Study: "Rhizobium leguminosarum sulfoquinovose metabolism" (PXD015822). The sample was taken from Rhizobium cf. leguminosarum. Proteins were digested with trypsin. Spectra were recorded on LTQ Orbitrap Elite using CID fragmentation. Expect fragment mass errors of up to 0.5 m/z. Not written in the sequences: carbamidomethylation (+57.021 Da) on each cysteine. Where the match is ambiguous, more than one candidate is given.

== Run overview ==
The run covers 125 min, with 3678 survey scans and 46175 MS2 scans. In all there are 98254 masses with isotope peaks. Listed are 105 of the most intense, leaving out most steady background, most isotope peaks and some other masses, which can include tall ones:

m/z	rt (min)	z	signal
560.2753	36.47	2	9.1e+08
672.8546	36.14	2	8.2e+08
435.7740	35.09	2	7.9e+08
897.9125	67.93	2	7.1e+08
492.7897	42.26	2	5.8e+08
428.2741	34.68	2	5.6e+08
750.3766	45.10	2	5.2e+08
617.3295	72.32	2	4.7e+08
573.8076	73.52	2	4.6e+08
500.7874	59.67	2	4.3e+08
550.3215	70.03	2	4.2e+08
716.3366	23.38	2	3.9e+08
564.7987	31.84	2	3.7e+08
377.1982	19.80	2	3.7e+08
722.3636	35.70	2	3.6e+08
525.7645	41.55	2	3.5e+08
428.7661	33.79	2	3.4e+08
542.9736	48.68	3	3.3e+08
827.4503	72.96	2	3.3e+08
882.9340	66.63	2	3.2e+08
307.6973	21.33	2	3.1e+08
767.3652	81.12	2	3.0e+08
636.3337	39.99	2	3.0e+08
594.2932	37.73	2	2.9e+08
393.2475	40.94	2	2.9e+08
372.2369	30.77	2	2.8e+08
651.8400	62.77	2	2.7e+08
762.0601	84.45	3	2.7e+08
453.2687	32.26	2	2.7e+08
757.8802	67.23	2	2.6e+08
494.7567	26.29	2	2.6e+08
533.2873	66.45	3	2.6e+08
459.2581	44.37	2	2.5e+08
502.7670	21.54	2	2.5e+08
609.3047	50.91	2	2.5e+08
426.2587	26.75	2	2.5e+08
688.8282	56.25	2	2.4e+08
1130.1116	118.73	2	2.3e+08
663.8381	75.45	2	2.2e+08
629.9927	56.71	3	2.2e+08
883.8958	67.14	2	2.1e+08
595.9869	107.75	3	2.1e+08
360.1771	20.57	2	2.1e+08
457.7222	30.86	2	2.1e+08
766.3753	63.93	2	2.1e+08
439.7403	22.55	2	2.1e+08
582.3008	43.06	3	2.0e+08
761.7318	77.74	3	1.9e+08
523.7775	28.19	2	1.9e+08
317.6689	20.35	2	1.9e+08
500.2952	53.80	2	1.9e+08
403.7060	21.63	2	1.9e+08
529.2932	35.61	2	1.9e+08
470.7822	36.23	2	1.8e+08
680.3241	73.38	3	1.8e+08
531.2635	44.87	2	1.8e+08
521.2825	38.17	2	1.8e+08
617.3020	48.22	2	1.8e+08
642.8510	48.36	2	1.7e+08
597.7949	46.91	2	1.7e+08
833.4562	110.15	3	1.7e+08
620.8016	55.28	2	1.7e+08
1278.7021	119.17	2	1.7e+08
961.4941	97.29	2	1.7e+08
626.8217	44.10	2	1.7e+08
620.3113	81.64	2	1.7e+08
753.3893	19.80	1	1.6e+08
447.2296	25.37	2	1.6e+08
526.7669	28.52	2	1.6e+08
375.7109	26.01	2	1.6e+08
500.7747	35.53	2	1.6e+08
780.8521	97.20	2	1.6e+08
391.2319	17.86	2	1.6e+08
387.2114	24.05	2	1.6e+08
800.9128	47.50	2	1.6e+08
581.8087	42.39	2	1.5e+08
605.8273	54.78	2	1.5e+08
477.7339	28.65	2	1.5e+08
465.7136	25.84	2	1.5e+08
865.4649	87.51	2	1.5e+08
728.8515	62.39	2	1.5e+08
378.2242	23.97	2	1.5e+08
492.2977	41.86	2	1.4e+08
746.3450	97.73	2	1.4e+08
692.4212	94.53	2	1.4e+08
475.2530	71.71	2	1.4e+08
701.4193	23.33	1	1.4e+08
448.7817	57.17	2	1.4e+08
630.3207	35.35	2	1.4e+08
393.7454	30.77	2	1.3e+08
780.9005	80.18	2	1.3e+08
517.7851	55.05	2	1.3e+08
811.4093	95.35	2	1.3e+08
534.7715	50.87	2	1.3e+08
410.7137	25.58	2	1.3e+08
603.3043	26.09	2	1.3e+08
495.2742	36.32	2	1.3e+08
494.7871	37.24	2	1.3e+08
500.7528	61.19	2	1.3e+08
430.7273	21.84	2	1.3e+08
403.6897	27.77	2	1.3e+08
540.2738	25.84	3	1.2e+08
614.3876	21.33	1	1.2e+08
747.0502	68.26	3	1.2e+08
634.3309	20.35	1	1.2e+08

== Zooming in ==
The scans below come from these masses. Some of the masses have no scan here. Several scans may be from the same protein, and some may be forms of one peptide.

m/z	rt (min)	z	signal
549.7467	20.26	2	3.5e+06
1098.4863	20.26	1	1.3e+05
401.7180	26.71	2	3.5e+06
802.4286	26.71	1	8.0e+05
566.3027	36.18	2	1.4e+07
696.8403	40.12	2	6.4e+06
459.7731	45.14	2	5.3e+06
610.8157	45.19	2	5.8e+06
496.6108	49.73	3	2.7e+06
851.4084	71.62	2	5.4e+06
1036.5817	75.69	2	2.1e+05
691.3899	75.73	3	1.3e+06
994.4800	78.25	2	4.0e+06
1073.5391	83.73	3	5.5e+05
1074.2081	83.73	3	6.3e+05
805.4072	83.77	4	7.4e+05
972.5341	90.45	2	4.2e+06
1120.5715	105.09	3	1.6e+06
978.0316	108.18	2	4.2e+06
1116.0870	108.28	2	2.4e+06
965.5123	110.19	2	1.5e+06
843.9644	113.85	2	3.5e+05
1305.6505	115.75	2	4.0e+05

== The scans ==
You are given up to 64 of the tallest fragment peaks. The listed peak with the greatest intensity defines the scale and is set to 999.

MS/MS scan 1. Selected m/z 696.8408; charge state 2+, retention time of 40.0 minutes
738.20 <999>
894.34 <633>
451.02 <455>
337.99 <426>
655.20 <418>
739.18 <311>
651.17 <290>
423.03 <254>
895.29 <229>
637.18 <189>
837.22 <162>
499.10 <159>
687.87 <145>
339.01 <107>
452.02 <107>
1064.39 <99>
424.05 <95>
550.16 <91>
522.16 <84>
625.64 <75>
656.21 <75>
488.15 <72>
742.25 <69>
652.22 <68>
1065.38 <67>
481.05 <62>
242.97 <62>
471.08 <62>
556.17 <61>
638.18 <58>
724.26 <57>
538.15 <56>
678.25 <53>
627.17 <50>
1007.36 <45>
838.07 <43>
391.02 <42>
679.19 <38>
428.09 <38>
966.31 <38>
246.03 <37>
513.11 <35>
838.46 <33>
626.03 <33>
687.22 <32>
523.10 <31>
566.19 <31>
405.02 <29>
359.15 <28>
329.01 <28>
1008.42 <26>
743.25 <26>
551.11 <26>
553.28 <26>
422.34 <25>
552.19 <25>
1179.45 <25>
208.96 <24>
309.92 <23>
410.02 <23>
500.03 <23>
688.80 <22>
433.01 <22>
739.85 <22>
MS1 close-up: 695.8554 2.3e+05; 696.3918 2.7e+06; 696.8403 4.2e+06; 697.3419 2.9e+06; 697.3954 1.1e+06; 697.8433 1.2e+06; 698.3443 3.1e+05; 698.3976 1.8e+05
Potential peptides:
  AAADGLGVSPYSER (high, 99%)
Assignments: 329.01 b4 | 391.02 y3 | 471.08 a6 | 481.05 b6-H2O | 499.10 b6 | 500.03 b6 iso1 | 538.15 b7-H2O | 556.17 b7 | 625.64 y12 2+ | 637.18 b8-H2O | 638.18 b8-H2O iso1 | 651.17 y5 | 652.22 y5 iso1 | 655.20 b8 | 656.21 b8 iso1 | 687.87 precursor-H2O 2+ | 724.26 b9-H2O | 738.20 y6 | 739.18 y6 iso1 | 742.25 b9 | 743.25 b9 iso1 | 837.22 y7 | 838.07 y7 iso1 | 894.34 y8 | 895.29 y8 iso1 | 1007.36 y9 | 1008.42 y9 iso1 | 1064.39 y10 | 1065.38 y10 iso1 | 1179.45 y11

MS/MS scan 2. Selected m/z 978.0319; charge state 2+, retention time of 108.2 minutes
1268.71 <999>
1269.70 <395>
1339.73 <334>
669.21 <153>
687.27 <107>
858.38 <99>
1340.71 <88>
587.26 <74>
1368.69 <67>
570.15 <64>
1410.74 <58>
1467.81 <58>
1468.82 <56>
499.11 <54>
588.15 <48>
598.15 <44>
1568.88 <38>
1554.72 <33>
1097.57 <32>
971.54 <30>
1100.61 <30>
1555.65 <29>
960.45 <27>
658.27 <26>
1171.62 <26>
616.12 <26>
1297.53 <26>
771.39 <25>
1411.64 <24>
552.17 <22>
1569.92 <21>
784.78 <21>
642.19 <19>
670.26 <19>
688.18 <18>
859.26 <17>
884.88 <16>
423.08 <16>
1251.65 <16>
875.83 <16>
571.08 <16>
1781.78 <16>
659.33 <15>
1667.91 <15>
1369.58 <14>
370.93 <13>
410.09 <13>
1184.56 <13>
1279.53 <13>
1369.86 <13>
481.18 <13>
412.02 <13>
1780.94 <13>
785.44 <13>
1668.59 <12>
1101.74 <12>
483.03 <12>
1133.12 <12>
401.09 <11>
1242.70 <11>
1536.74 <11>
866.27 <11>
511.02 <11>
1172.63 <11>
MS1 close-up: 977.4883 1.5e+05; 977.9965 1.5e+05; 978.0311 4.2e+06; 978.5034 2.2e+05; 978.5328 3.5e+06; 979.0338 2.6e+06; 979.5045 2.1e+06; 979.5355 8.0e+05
Potential peptides:
  VSAETGAAPAEISLAWLLR (high, 99%)
Assignments: 587.26 y4 | 598.15 b7-H2O | 616.12 b7 | 658.27 y5 | 669.21 b8-H2O | 670.26 b8-H2O iso1 | 687.27 b8 | 688.18 b8 iso1 | 771.39 y6 | 784.78 y15 2+ | 858.38 y7 | 859.26 y7 iso1 | 971.54 y8 | 1097.57 b12 | 1100.61 y9 | 1101.74 y9 iso1 | 1171.62 y10 | 1172.63 y10 iso1 | 1184.56 b13 | 1268.71 y11 | 1269.70 y11 iso1 | 1297.53 b14 | 1339.73 y12 | 1340.71 y12 iso1 | 1368.69 b15 | 1369.58 b15 iso1 | 1410.74 y13 | 1411.64 y13 iso1 | 1467.81 y14 | 1468.82 y14 iso1 | 1536.74 b16-H2O | 1554.72 b16 | 1555.65 b16 iso1 | 1568.88 y15 | 1569.92 y15 iso1 | 1780.94 b18 | 1781.78 b18 iso1

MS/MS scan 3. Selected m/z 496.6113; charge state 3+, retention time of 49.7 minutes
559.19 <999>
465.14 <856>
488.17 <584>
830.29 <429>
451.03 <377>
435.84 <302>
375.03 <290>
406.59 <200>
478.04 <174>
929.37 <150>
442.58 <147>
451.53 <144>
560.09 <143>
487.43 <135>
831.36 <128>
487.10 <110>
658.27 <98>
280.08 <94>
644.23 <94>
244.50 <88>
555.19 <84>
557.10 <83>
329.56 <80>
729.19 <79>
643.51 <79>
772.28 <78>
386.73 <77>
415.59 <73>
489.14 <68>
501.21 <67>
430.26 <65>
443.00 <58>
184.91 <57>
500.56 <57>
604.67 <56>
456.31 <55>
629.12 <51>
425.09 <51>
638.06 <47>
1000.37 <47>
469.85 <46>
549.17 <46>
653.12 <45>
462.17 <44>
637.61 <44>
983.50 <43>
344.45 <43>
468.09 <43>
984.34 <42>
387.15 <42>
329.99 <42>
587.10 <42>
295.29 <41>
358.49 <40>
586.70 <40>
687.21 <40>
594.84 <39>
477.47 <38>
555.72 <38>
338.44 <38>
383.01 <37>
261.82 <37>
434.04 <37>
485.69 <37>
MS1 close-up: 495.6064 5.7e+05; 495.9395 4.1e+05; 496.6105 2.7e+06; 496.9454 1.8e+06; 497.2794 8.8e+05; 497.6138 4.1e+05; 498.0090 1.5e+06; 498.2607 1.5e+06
Potential peptides:
  [Acetyl]-M[Oxidation]QGLLGGIATLLSR (very low, 30%)
  [Acetyl]-M[Oxidation]QGLLGGITALLSR (very low, 5%)
The peaks leave doubt about the order of one residue pair.
Assignments (top candidate): 244.50 y4 2+ or b4 2+ | 329.56 b6 2+ | 375.03 y3 or b3 | 387.15 y7 2+ | 488.17 y4 or b4 | 557.10 b11 2+ or y11 2+ | 658.27 b6 | 830.29 y8 | 831.36 y8 iso1

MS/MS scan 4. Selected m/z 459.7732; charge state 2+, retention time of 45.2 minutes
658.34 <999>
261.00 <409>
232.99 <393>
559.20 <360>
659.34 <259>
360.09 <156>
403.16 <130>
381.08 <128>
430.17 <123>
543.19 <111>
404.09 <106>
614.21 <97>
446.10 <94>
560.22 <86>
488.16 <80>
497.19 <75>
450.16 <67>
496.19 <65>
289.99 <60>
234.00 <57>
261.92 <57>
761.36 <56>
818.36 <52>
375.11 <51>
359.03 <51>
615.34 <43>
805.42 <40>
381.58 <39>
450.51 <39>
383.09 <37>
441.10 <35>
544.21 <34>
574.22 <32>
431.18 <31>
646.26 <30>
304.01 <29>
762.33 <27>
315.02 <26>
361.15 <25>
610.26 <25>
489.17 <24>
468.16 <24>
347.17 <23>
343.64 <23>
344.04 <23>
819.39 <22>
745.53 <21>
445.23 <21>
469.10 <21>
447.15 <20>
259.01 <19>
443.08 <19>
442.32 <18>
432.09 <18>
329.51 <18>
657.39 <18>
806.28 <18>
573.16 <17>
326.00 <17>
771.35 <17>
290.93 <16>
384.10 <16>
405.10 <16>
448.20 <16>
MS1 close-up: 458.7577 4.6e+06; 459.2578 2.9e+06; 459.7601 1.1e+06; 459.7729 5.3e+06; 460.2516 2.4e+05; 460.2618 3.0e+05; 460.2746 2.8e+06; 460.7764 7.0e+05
Potential peptides:
  LFVINAGGK (low, 40%)
Assignments: 232.99 a2 | 261.00 y3 or b2 | 315.02 y4-NH3 | 360.09 b3 | 361.15 b3 iso1 | 403.16 y8 2+ | 445.23 a4 | 446.10 y5 | 447.15 y5 iso1 | 559.20 y6 | 560.22 y6 iso1 | 658.34 y7 | 659.34 y7 iso1 | 805.42 y8 | 806.28 y8 iso1

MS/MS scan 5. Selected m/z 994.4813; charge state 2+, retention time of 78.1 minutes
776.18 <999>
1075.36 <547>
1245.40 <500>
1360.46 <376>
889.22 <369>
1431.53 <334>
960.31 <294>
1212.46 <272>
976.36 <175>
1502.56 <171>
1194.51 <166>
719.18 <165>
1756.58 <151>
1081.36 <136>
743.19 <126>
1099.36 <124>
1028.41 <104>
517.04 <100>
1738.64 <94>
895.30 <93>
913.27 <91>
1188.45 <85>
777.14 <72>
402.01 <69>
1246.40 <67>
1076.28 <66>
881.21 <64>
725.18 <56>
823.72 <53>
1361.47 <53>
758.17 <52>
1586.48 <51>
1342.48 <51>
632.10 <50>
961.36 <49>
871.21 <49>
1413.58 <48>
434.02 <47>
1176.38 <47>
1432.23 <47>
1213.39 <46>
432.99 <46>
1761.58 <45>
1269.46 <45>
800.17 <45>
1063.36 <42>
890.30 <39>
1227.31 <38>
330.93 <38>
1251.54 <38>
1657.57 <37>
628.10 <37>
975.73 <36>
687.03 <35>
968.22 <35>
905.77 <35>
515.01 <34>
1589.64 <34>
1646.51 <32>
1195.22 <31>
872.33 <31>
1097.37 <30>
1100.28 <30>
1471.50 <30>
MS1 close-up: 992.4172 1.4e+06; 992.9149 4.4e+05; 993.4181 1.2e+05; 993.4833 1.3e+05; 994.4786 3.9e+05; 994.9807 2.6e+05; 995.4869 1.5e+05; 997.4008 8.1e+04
Potential peptides:
  LLDGSAADGLDALGSDDAVGR (high, 99%)
Assignments: 330.93 y3 | 402.01 y4 | 517.04 y5 | 628.10 b7 | 632.10 y6 | 719.18 y7 | 725.18 b8-H2O | 743.19 b8 | 758.17 y8-H2O | 776.18 y8 | 777.14 y8 iso1 | 800.17 b9 | 823.72 y18 2+ | 871.21 y9-H2O | 881.21 y19 2+ | 889.22 y9 | 890.30 y9 iso1 | 895.30 b10-H2O | 913.27 b10 | 960.31 y10 | 961.36 y10 iso1 | 1028.41 b11 | 1075.36 y11 | 1076.28 y11 iso1 | 1081.36 b12-H2O | 1099.36 b12 | 1100.28 b12 iso1 | 1188.45 y12 | 1194.51 b13-H2O | 1212.46 b13 | 1213.39 b13 iso1 | 1245.40 y13 | 1246.40 y13 iso1 | 1251.54 b14-H2O | 1269.46 b14 | 1342.48 y14-H2O | 1360.46 y14 | 1361.47 y14 iso1 | 1413.58 y15-H2O | 1431.53 y15 | 1471.50 b16 | 1502.56 y16 | 1586.48 b17 | 1589.64 y17 | 1646.51 y18 | 1657.57 b18 | 1738.64 b19-H2O | 1756.58 b19 | 1761.58 y19

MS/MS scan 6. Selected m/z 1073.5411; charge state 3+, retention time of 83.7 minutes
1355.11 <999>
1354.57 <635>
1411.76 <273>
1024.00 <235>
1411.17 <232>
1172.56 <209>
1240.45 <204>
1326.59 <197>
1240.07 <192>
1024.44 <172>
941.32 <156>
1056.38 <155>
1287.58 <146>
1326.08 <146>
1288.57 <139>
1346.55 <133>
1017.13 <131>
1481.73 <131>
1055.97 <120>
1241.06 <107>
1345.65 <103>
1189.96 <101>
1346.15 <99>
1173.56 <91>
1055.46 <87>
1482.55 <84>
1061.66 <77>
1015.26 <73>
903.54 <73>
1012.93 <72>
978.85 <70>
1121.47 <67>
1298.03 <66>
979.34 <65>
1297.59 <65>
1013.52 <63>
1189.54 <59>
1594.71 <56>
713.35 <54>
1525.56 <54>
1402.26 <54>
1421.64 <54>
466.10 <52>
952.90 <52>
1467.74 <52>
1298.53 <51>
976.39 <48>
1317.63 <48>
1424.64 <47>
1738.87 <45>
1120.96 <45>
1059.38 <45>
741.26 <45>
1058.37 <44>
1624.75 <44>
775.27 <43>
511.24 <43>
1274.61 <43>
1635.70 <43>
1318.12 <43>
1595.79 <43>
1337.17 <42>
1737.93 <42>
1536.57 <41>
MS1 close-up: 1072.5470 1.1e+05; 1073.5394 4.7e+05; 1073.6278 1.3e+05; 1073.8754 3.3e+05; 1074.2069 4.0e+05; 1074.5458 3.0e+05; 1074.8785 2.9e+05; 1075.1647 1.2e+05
Potential peptides:
  GINLLGGDTHTDVTMVLGHDVPNTGSTEVIR (high, 99%)
Assignments: 511.24 b5 | 941.32 y27 3+ | 976.39 y9 | 1012.93 y19 2+ | 1017.13 y29 3+ | 1024.00 b20 2+ | 1055.46 y10-H2O | 1056.38 y10-NH3 | 1120.96 y21 2+ | 1172.56 y11 | 1173.56 y11 iso1 | 1189.96 y22 2+ | 1240.45 y23 2+ | 1287.58 y12 | 1288.57 y12 iso1 | 1297.59 y24 2+ | 1326.59 y25 2+ | 1345.65 y26-H2O 2+ | 1355.11 y26 2+ | 1402.26 y27-H2O 2+ | 1411.17 y27 2+ | 1424.64 y13 | 1467.74 y28 2+ | 1481.73 y14 | 1482.55 y14 iso1 | 1525.56 b15 | 1594.71 y15 | 1595.79 y15 iso1 | 1624.75 b16 | 1737.93 b17 | 1738.87 b17 iso1

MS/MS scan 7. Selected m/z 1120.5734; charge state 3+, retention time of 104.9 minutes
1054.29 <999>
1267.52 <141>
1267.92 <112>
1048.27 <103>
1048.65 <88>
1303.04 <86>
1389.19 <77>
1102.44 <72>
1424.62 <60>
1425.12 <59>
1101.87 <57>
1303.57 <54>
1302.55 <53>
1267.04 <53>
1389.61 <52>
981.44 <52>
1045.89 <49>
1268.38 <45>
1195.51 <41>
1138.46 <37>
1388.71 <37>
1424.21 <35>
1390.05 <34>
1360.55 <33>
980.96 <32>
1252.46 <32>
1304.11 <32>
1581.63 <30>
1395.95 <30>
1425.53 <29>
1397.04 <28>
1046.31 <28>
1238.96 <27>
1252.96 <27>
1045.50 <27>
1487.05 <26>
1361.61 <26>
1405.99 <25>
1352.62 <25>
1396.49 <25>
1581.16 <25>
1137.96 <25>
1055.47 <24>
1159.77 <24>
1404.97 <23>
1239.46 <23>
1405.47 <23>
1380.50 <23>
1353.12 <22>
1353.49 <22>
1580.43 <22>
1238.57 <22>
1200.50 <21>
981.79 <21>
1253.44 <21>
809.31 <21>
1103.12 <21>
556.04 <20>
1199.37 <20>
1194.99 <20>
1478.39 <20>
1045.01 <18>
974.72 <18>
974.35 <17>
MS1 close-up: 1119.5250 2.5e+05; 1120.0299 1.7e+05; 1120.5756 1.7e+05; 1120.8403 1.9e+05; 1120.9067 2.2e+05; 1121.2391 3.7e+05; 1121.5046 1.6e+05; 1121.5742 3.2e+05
Potential peptides:
  TVPSQAGDAGSDALEPLVADATVLAVIQGHSNQK (fairly high, 90%)
Assignments: 1048.27 y32-H2O 3+ or y32-NH3 3+ | 1054.29 y32 3+ | 1267.52 y25 2+ | 1303.04 y26 2+ | 1388.71 y28 2+ | 1424.21 y29 2+ | 1580.43 y32 2+

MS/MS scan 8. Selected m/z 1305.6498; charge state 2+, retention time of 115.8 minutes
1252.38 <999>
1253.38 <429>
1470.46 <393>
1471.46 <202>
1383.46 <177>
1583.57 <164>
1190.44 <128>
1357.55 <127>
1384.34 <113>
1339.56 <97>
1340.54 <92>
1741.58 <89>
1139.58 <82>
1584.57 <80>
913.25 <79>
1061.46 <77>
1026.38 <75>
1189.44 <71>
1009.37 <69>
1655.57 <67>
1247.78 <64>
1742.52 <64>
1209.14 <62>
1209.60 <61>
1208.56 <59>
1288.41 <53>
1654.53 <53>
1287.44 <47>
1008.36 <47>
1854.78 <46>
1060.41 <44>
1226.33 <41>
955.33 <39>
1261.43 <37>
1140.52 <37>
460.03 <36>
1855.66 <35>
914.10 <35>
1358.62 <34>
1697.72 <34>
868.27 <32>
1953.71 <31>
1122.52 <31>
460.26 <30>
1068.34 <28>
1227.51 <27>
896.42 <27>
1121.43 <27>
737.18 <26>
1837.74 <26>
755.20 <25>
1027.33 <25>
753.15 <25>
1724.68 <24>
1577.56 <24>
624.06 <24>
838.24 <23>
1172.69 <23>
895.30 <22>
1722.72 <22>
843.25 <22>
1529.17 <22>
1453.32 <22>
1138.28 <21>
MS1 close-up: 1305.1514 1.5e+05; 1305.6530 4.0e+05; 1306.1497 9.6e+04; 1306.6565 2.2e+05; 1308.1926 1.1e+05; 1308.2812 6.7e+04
Potential peptides: no peptide assigned

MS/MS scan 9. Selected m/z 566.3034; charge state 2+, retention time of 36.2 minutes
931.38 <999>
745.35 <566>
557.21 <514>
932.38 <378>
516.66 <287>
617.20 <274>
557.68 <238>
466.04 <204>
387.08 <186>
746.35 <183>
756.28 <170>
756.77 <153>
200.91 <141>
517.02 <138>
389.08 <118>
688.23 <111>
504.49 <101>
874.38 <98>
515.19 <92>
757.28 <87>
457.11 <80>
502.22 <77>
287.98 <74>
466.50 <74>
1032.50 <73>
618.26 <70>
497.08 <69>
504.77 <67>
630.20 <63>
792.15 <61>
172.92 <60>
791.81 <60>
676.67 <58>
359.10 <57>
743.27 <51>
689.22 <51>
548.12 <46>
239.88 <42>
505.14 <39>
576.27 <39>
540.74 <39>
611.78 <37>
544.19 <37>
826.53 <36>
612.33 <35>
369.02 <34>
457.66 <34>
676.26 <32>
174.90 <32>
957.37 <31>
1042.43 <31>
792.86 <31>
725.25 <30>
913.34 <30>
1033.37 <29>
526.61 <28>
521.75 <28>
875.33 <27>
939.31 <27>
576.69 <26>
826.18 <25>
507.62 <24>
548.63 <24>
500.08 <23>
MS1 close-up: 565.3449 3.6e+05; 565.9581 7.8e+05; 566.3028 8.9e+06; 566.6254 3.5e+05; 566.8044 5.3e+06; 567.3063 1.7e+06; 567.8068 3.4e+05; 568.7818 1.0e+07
Potential peptides:
  VTGEGADLTLR (high, 99%)
Assignments: 172.92 a2 | 174.90 y1 | 200.91 b2 | 287.98 y2 | 359.10 a4 | 369.02 b4-H2O | 387.08 b4 | 389.08 y3 | 466.04 y9 2+ | 497.08 b6-H2O | 502.22 y4 | 515.19 b6 | 516.66 y10 2+ | 557.21 precursor-H2O 2+ | 617.20 y5 | 618.26 y5 iso1 | 630.20 b7 | 688.23 y6 | 689.22 y6 iso1 | 725.25 b8-H2O | 743.27 b8 | 745.35 y7 | 746.35 y7 iso1 | 826.18 b9-H2O | 874.38 y8 | 875.33 y8 iso1 | 913.34 y9-H2O | 931.38 y9 | 932.38 y9 iso1 | 939.31 b10-H2O | 957.37 b10 | 1032.50 y10 | 1033.37 y10 iso1

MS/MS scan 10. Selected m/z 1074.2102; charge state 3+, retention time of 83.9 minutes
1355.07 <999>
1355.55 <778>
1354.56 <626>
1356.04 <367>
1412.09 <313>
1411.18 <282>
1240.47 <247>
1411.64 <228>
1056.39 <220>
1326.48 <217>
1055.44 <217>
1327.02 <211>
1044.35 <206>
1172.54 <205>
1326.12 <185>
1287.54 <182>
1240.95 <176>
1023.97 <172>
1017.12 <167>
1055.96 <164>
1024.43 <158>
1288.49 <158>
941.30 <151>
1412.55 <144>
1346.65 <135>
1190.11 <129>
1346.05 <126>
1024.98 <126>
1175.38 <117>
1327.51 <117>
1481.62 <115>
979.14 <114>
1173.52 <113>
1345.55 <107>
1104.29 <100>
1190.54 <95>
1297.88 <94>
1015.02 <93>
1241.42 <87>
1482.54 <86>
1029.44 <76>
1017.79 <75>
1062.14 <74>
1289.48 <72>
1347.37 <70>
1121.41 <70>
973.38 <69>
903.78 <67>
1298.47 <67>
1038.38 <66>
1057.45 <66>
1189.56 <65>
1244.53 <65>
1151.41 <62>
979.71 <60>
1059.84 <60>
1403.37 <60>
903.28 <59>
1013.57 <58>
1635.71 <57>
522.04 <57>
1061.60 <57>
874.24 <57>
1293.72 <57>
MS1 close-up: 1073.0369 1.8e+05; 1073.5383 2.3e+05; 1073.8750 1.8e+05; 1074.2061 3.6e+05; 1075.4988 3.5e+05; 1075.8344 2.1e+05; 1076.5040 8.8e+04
Potential peptides:
  GINLLGGDTHTDVTMVLGHDVPNTGSTEVIR with an M+2 precursor (fairly high, 85%)
  GINLLGGDTHTDVTMVLGHDVPN[Deamidated]TGSTEVIR with an M+1 precursor (very low, 5%)
Either deamidation, or the instrument picked a heavier isotope.
Assignments (top candidate): 941.30 y27 3+ | 979.14 y28 3+ | 1015.02 b20-H2O 2+ | 1017.12 y29 3+ | 1023.97 b20 2+ | 1121.41 y21 2+ | 1172.54 y11 | 1173.52 y11 iso1 | 1189.56 y22 2+ | 1240.47 y23 2+ | 1287.54 y12 | 1288.49 y12 iso1 | 1293.72 b13 | 1297.88 y24 2+ | 1326.48 y25 2+ | 1355.07 y26 2+ | 1411.18 y27 2+ | 1481.62 y14 | 1482.54 y14 iso1

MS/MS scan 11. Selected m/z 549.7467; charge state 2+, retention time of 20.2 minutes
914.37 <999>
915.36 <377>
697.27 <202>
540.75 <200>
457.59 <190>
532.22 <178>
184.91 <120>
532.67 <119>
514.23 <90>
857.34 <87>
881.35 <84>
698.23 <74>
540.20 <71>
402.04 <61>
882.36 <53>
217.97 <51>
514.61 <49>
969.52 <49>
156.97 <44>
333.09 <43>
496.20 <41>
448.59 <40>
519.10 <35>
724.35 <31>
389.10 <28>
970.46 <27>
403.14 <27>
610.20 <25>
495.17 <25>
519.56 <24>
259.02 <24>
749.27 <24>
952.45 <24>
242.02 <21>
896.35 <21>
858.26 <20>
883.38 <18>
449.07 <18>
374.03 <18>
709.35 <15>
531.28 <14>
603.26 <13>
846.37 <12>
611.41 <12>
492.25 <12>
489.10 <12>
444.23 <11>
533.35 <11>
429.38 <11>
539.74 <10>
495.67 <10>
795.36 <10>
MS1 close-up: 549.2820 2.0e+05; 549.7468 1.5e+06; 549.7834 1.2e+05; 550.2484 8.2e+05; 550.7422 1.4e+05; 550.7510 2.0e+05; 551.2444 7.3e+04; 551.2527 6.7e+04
Potential peptides:
  AIGCSNYDAK (high, 99%)
Assignments: 156.97 a2 | 184.91 b2 | 217.97 y2 | 242.02 b3 | 333.09 y3 | 402.04 b4 | 448.59 y8-H2O 2+ | 457.59 y8 2+ | 496.20 y4 | 514.23 y9 2+ | 540.75 precursor-H2O 2+ | 603.26 b6 | 610.20 y5 | 697.27 y6 | 698.23 y6 iso1 | 749.27 b7-NH3 | 857.34 y7 | 858.26 y7 iso1 | 881.35 b8 | 882.36 b8 iso1 | 896.35 y8-H2O | 914.37 y8 | 915.36 y8 iso1 | 952.45 b9

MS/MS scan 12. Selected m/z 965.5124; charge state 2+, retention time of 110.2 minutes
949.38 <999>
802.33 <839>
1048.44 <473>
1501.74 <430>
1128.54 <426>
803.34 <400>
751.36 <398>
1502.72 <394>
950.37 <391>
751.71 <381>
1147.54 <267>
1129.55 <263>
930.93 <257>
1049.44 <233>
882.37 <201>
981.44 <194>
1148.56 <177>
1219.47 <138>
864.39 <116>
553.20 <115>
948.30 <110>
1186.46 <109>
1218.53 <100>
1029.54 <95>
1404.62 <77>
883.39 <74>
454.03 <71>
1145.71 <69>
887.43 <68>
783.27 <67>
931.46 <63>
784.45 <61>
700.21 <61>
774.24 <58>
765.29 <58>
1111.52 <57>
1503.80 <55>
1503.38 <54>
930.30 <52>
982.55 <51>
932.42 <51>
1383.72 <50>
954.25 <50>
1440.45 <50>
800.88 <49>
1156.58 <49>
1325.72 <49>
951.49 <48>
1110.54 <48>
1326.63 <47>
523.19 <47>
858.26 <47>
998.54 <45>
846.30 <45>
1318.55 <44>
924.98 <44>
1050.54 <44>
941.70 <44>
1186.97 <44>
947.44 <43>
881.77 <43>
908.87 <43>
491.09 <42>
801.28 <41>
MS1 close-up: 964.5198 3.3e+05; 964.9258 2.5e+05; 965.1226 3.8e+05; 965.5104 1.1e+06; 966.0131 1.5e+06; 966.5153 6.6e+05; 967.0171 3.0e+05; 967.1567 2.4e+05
Potential peptides:
  LTDVPWAVVFPTGGPFAR (high, 99%)
Assignments: 751.36 y14 2+ | 765.29 b7-H2O | 783.27 b7 | 800.88 y15 2+ | 802.33 y8 | 803.34 y8 iso1 | 864.39 b8-H2O | 882.37 b8 | 883.39 b8 iso1 | 908.87 y17 2+ | 931.46 y9-H2O | 949.38 y9 | 950.37 y9 iso1 | 981.44 b9 | 982.55 b9 iso1 | 1048.44 y10 | 1049.44 y10 iso1 | 1110.54 b10-H2O | 1128.54 b10 | 1147.54 y11 | 1148.56 y11 iso1 | 1218.53 y12 | 1326.63 b12 | 1383.72 b13 | 1404.62 y13 | 1501.74 y14 | 1502.72 y14 iso1

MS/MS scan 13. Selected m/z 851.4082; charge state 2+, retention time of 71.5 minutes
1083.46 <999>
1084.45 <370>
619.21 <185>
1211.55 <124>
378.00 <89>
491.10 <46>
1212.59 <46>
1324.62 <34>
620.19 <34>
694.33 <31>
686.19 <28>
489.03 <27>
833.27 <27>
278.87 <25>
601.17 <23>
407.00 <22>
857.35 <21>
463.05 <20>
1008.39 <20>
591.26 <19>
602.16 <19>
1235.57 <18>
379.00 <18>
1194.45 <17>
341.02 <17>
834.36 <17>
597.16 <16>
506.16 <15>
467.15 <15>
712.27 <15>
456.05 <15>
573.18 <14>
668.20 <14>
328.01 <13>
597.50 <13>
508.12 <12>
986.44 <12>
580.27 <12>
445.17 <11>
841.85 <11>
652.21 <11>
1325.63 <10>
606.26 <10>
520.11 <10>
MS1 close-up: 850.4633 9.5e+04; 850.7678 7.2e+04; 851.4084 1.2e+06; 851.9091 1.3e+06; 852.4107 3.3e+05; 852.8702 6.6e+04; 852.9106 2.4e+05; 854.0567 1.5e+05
Potential peptides:
  YDVLQPEYNLYER (high, 99%)
Assignments: 378.00 b3 | 379.00 b3 iso1 | 467.15 y3 | 491.10 b4 | 580.27 y4 | 601.17 b5-H2O | 619.21 b5 | 620.19 b5 iso1 | 694.33 y5 | 857.35 y6 | 1008.39 b8 | 1083.46 y8 | 1084.45 y8 iso1 | 1211.55 y9 | 1212.59 y9 iso1 | 1235.57 b10 | 1324.62 y10 | 1325.63 y10 iso1

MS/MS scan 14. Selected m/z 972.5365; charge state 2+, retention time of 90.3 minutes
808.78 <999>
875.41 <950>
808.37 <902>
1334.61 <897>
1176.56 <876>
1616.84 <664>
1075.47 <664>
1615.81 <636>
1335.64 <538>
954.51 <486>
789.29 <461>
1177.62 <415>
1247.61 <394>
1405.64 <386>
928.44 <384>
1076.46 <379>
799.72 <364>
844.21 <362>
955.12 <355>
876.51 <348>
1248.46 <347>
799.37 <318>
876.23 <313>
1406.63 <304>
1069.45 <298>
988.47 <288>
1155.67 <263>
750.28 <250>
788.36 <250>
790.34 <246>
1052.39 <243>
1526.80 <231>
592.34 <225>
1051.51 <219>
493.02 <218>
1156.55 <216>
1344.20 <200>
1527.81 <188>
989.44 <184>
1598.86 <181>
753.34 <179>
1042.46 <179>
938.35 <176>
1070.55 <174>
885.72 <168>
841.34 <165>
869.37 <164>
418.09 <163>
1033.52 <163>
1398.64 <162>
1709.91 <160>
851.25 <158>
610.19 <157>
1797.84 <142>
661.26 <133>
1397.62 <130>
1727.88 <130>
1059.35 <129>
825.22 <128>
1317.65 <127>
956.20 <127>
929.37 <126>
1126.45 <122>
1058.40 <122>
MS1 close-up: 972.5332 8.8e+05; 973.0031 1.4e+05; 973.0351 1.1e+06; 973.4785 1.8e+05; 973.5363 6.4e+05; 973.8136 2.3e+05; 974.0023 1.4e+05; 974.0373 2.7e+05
Potential peptides:
  GVTAPIASATSLSQLESLAK (high, 99%)
Assignments: 418.09 y4 | 592.34 b7-H2O | 610.19 b7 | 750.28 b9-H2O | 788.36 y7 | 808.78 y16 2+ | 844.21 y17 2+ | 869.37 b10 | 875.41 y8 | 876.23 y8 iso1 | 938.35 b11-H2O | 988.47 y9 | 989.44 y9 iso1 | 1051.51 b12-H2O | 1058.40 y10-NH3 | 1069.45 b12 | 1070.55 b12 iso1 | 1075.47 y10 | 1076.46 y10 iso1 | 1156.55 b13 | 1176.56 y11 | 1177.62 y11 iso1 | 1247.61 y12 | 1248.46 y12 iso1 | 1317.65 y13-NH3 | 1334.61 y13 | 1335.64 y13 iso1 | 1397.62 b15 | 1405.64 y14 | 1406.63 y14 iso1 | 1526.80 b16 | 1527.81 b16 iso1 | 1598.86 y16-NH3 | 1615.81 y16 | 1616.84 y16 iso1 | 1797.84 b19

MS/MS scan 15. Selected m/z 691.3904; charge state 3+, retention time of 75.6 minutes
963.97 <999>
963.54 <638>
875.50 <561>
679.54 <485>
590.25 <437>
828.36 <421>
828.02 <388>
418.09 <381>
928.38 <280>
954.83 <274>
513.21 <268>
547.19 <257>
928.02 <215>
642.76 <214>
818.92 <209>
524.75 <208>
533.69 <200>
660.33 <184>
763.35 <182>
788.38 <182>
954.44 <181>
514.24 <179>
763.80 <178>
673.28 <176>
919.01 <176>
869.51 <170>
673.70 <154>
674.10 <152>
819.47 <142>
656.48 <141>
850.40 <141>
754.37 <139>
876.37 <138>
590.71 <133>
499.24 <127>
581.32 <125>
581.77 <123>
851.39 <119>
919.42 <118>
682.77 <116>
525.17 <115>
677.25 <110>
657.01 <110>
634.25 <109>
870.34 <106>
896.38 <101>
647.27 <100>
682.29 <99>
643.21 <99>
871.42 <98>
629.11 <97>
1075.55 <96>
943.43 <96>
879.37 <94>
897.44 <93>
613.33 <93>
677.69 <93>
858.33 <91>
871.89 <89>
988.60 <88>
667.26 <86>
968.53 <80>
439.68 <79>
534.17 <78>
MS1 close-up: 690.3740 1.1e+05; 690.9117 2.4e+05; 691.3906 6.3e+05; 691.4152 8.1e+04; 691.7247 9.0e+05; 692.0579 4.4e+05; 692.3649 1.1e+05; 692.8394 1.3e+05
Compared with scan 14, the neutral mass is about 128.09 Da heavier. Recurring here: scan 14's y4, y7, y8, y9 and y10.
Potential peptides:
  KGVTAPIASATSLSQLESLAK (high, 99%)
Assignments: 418.09 y4 | 439.68 b10-H2O 2+ | 499.24 b11 2+ | 547.19 y5 | 590.25 b13-H2O 2+ | 642.76 b14 2+ | 660.33 y6 | 667.26 b7 | 763.35 b16 2+ | 788.38 y7 | 828.36 b17 2+ | 875.50 y8 | 876.37 y8 iso1 | 896.38 b10 | 928.02 b19 2+ | 963.97 b20 2+ | 988.60 y9 | 1075.55 y10

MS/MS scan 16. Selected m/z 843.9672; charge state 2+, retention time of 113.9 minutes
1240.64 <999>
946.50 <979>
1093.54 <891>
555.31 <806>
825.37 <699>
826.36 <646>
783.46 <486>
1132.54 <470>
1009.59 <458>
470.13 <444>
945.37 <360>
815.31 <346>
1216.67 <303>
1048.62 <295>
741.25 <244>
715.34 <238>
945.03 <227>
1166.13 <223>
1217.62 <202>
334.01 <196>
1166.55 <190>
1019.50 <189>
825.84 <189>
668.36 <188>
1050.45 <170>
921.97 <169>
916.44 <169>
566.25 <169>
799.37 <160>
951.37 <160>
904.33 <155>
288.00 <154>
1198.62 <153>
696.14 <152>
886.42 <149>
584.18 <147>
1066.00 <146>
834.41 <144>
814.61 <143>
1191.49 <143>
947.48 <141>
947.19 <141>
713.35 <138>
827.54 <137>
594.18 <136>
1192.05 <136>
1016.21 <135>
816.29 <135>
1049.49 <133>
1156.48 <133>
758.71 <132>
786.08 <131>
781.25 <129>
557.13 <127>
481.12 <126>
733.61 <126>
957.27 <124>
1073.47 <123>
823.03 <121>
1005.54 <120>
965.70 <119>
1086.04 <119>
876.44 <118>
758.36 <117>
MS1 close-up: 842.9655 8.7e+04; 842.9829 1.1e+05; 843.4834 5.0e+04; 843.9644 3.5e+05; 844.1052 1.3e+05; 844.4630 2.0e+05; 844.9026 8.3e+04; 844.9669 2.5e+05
Potential peptides:
  LGYIFFYDLPAVLR (high, 99%)
Assignments: 334.01 b3 | 555.31 y5 | 566.25 a5 | 594.18 b5 | 668.36 y6 | 713.35 a6 | 741.25 b6 | 783.46 y7 | 876.44 a7 | 886.42 b7-H2O | 904.33 b7 | 946.50 y8 | 1019.50 b8 | 1093.54 y9 | 1132.54 b9 | 1240.64 y10

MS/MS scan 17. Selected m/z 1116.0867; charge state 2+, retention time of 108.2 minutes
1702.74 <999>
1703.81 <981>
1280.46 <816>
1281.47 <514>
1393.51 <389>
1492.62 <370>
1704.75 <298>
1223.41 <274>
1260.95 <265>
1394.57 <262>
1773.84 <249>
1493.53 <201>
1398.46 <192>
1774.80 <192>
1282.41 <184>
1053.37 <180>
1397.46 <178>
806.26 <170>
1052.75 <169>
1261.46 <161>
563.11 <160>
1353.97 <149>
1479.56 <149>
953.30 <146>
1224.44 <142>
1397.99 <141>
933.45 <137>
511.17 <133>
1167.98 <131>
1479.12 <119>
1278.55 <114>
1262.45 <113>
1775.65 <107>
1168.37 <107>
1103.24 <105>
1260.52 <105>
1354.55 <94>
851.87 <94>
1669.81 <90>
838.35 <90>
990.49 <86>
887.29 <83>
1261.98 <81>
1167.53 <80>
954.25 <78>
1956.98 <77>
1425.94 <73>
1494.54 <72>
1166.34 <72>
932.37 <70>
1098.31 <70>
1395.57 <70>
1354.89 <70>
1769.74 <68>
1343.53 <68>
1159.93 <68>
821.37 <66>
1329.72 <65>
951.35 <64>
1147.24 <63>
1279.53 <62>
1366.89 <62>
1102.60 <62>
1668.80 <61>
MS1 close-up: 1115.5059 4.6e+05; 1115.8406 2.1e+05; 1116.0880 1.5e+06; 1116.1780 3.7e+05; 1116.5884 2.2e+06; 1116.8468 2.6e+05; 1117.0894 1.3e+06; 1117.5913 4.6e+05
Potential peptides:
  TGLSVAPIVIGGNVFGWTADEK (high, 99%)
Assignments: 511.17 b6-H2O | 563.11 y5 | 806.26 y7 | 821.37 b9-NH3 | 838.35 b9 | 851.87 y16 2+ | 887.29 y17 2+ | 933.45 b10-H2O | 951.35 b10 | 953.30 y8 | 954.25 y8 iso1 | 990.49 b11-H2O | 1166.34 y10 | 1223.41 y11 | 1224.44 y11 iso1 | 1260.52 b14-H2O | 1278.55 b14 | 1279.53 b14 iso1 | 1280.46 y12 | 1281.47 y12 iso1 | 1393.51 y13 | 1394.57 y13 iso1 | 1492.62 y14 | 1493.53 y14 iso1 | 1668.80 b17 | 1702.74 y16 | 1703.81 y16 iso1 | 1769.74 b18 | 1773.84 y17 | 1774.80 y17 iso1

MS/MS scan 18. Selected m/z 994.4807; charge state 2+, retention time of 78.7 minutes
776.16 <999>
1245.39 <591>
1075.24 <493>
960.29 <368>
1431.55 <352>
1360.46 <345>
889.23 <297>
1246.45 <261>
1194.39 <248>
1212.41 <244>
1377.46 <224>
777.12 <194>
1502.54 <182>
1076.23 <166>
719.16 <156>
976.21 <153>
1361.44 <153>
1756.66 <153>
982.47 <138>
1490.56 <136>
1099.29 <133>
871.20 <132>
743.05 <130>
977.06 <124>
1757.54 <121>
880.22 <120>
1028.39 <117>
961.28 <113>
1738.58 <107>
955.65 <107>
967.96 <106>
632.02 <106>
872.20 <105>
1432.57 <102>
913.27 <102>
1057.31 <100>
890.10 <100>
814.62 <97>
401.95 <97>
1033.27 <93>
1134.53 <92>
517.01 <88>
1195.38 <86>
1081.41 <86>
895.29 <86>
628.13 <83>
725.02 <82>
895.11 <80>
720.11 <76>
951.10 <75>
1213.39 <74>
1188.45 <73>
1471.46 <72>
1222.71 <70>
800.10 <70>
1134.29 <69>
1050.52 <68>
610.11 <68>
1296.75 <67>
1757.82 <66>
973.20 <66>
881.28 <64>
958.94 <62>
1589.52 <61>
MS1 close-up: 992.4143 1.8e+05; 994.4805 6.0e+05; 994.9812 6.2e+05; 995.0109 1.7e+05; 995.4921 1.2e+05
Same precursor as scan 5. The peaks in common include scan 5's y10, y11, y12, y13, y14, y15, y16 and y17.
Potential peptides:
  LLDGSAADGLDALGSDDAVGR (high, 99%)
Assignments: 401.95 y4 | 517.01 y5 | 610.11 b7-H2O | 628.13 b7 | 632.02 y6 | 719.16 y7 | 720.11 y7 iso1 | 743.05 b8 | 776.16 y8 | 777.12 y8 iso1 | 800.10 b9 | 871.20 y9-H2O | 889.23 y9 | 890.10 y9 iso1 | 895.29 b10-H2O | 913.27 b10 | 960.29 y10 | 961.28 y10 iso1 | 1028.39 b11 | 1057.31 y11-H2O | 1075.24 y11 | 1076.23 y11 iso1 | 1081.41 b12-H2O | 1099.29 b12 | 1188.45 y12 | 1194.39 b13-H2O | 1195.38 b13-H2O iso1 | 1212.41 b13 | 1213.39 b13 iso1 | 1245.39 y13 | 1246.45 y13 iso1 | 1360.46 y14 | 1361.44 y14 iso1 | 1431.55 y15 | 1432.57 y15 iso1 | 1471.46 b16 | 1502.54 y16 | 1589.52 y17 | 1738.58 b19-H2O | 1756.66 b19 | 1757.54 b19 iso1

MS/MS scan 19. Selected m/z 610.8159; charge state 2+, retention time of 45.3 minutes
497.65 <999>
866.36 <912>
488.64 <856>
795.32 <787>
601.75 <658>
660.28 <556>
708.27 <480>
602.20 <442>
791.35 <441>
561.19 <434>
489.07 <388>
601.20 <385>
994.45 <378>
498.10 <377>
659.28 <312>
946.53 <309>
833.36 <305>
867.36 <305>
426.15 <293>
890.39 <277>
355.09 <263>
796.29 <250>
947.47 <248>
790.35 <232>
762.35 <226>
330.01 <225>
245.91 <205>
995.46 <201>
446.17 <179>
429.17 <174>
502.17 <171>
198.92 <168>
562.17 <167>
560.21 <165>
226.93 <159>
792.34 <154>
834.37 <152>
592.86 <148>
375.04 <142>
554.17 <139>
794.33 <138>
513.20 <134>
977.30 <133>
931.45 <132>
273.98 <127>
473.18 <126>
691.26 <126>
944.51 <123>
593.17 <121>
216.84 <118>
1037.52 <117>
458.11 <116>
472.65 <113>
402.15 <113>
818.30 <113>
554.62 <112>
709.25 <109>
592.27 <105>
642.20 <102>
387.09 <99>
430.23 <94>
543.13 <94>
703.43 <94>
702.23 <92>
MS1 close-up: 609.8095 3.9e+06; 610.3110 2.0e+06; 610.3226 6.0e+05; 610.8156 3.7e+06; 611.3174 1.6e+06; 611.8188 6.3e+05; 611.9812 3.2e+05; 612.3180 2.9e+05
Potential peptides:
  LLQASFDAAER (high, 99%)
Assignments: 355.09 b3 | 375.04 y3 | 426.15 b4 | 429.17 y4-NH3 | 446.17 y4 | 497.65 y9 2+ | 513.20 b5 | 561.19 y5 | 562.17 y5 iso1 | 601.75 precursor-H2O 2+ | 660.28 b6 | 691.26 y6-NH3 | 708.27 y6 | 709.25 y6 iso1 | 795.32 y7 | 796.29 y7 iso1 | 866.36 y8 | 867.36 y8 iso1 | 994.45 y9 | 995.46 y9 iso1

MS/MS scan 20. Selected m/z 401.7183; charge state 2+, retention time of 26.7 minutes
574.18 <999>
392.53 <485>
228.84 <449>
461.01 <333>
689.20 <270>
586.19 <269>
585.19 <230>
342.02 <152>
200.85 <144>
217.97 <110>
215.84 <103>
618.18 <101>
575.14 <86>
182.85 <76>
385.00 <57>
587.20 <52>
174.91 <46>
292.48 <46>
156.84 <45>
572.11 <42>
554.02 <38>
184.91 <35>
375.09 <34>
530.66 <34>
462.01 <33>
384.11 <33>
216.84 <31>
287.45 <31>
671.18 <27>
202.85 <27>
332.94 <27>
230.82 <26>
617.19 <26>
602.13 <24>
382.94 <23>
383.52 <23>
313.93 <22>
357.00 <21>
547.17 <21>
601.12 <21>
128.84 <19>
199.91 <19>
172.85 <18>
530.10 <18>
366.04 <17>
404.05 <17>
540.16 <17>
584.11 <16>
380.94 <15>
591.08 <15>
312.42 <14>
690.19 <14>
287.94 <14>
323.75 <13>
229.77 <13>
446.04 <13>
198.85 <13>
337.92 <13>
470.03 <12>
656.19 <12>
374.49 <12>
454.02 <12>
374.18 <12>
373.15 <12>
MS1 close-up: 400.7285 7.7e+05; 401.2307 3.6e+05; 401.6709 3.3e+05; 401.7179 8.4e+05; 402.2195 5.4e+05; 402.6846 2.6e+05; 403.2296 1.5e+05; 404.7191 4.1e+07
Potential peptides:
  IDLGADAK (high, 99%)
Assignments: 200.85 a2 or y2-NH3 | 217.97 y2 | 228.84 b2 | 332.94 y3 | 342.02 b3 | 392.53 precursor-H2O 2+ | 461.01 y5 | 462.01 y5 iso1 | 574.18 y6 | 575.14 y6 iso1 | 585.19 b6 | 671.18 y7-H2O | 689.20 y7 | 690.19 y7 iso1

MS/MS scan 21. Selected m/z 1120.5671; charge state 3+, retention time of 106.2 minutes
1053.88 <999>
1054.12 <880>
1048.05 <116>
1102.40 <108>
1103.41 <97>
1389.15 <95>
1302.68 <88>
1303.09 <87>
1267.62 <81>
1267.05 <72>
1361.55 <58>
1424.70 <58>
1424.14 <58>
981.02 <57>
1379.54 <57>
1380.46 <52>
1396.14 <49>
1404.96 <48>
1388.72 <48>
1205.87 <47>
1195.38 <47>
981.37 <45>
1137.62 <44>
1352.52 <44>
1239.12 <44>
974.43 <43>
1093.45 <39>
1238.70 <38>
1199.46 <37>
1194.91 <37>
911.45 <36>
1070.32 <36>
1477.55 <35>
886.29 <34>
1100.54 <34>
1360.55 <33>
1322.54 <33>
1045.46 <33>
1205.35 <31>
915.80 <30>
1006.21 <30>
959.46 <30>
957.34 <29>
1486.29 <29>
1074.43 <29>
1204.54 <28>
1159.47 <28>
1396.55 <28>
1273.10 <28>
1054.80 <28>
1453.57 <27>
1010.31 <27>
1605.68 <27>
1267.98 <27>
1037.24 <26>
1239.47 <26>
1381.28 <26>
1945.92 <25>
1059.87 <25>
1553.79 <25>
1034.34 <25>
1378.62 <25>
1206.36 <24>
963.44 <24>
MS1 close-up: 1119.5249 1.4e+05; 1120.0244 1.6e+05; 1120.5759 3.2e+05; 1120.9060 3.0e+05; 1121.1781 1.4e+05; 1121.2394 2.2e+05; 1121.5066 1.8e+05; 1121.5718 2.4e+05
The same precursor as scan 7. Shared peaks include scan 7's y25 2+, y26 2+, y28 2+ and y32 3+.
Potential peptides:
  TVPSQAGDAGSDALEPLVADATVLAVIQGHSNQK (fairly high, 90%)
Assignments: 911.45 y8 | 981.02 y19 2+ | 1048.05 y32-H2O 3+ | 1053.88 y32 3+ | 1102.40 y21 2+ | 1137.62 y22 2+ | 1195.38 y23 2+ | 1238.70 y24 2+ | 1267.62 y25 2+ | 1302.68 y26 2+ | 1389.15 y28 2+ | 1486.29 b31 2+

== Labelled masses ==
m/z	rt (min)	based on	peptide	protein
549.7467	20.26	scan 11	AIGCSNYDAK	Alcohol dehydrogenase (A0A4Q1U8I4)
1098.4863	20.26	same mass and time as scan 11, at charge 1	AIGCSNYDAK	Alcohol dehydrogenase (A0A4Q1U8I4)
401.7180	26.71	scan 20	IDLGADAK	sufD
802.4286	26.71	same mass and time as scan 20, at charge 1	IDLGADAK	sufD
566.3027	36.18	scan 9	VTGEGADLTLR	sufD
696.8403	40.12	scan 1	AAADGLGVSPYSER	sufD
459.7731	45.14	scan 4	LFVINAGGK (only a guess)	sufD, if the peptide is right
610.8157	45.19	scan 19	LLQASFDAAER	a variant or close relative of Alcohol dehydrogenase (A0A4Q1U8I4)
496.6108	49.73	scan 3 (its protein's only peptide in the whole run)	[Acetyl]-M[Oxidation]QGLLGGIATLLSR (only a guess)	Murein endopeptidase K (A0AAE2SWZ9), if the peptide is right (rests on one peptide)
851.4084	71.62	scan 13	YDVLQPEYNLYER	Alcohol dehydrogenase (A0A4Q1U8I4)
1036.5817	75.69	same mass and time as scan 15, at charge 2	KGVTAPIASATSLSQLESLAK	Alcohol dehydrogenase (A0A4Q1U8I4)
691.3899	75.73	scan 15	KGVTAPIASATSLSQLESLAK	Alcohol dehydrogenase (A0A4Q1U8I4)
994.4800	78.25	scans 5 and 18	LLDGSAADGLDALGSDDAVGR	sufD
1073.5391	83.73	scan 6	GINLLGGDTHTDVTMVLGHDVPNTGSTEVIR	sufD
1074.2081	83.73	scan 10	GINLLGGDTHTDVTMVLGHDVPNTGSTEVIR with an M+2 precursor	sufD
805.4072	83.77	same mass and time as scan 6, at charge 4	GINLLGGDTHTDVTMVLGHDVPNTGSTEVIR	sufD
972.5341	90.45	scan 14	GVTAPIASATSLSQLESLAK	Alcohol dehydrogenase (A0A4Q1U8I4)
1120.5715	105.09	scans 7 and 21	TVPSQAGDAGSDALEPLVADATVLAVIQGHSNQK	sufD
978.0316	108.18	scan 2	VSAETGAAPAEISLAWLLR	Alcohol dehydrogenase (A0A4Q1U8I4)
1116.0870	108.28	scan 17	TGLSVAPIVIGGNVFGWTADEK	Alcohol dehydrogenase (A0A4Q1U8I4)
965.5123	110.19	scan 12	LTDVPWAVVFPTGGPFAR	lgt
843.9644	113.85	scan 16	LGYIFFYDLPAVLR	lgt
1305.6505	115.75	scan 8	unknown	-

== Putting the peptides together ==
- Scans 1, 5, 6, 7, 9, 10, 18, 20 and 21: 6 peptides of Fe-S cluster assembly protein SufD (sufD, A0A7Y2W6B1, Rhizobium laguerreae). These scans cover residues 68-136, 235-242 and 263-304 of its 424 residues. Scan 4 may belong here too.
- Scans 2, 11, 13, 14, 15, 17 and 19: 7 peptides of Alcohol dehydrogenase (B5P46_03935, A0A4Q1U8I4, Rhizobium leguminosarum) or of its close relatives.
- Scans 12 and 16: 2 peptides of Phosphatidylglycerol--prolipoprotein diacylglyceryl transferase (lgt, B5ZY45, Rhizobium leguminosarum). These scans cover residues 85-98 and 167-184 of its 282 residues.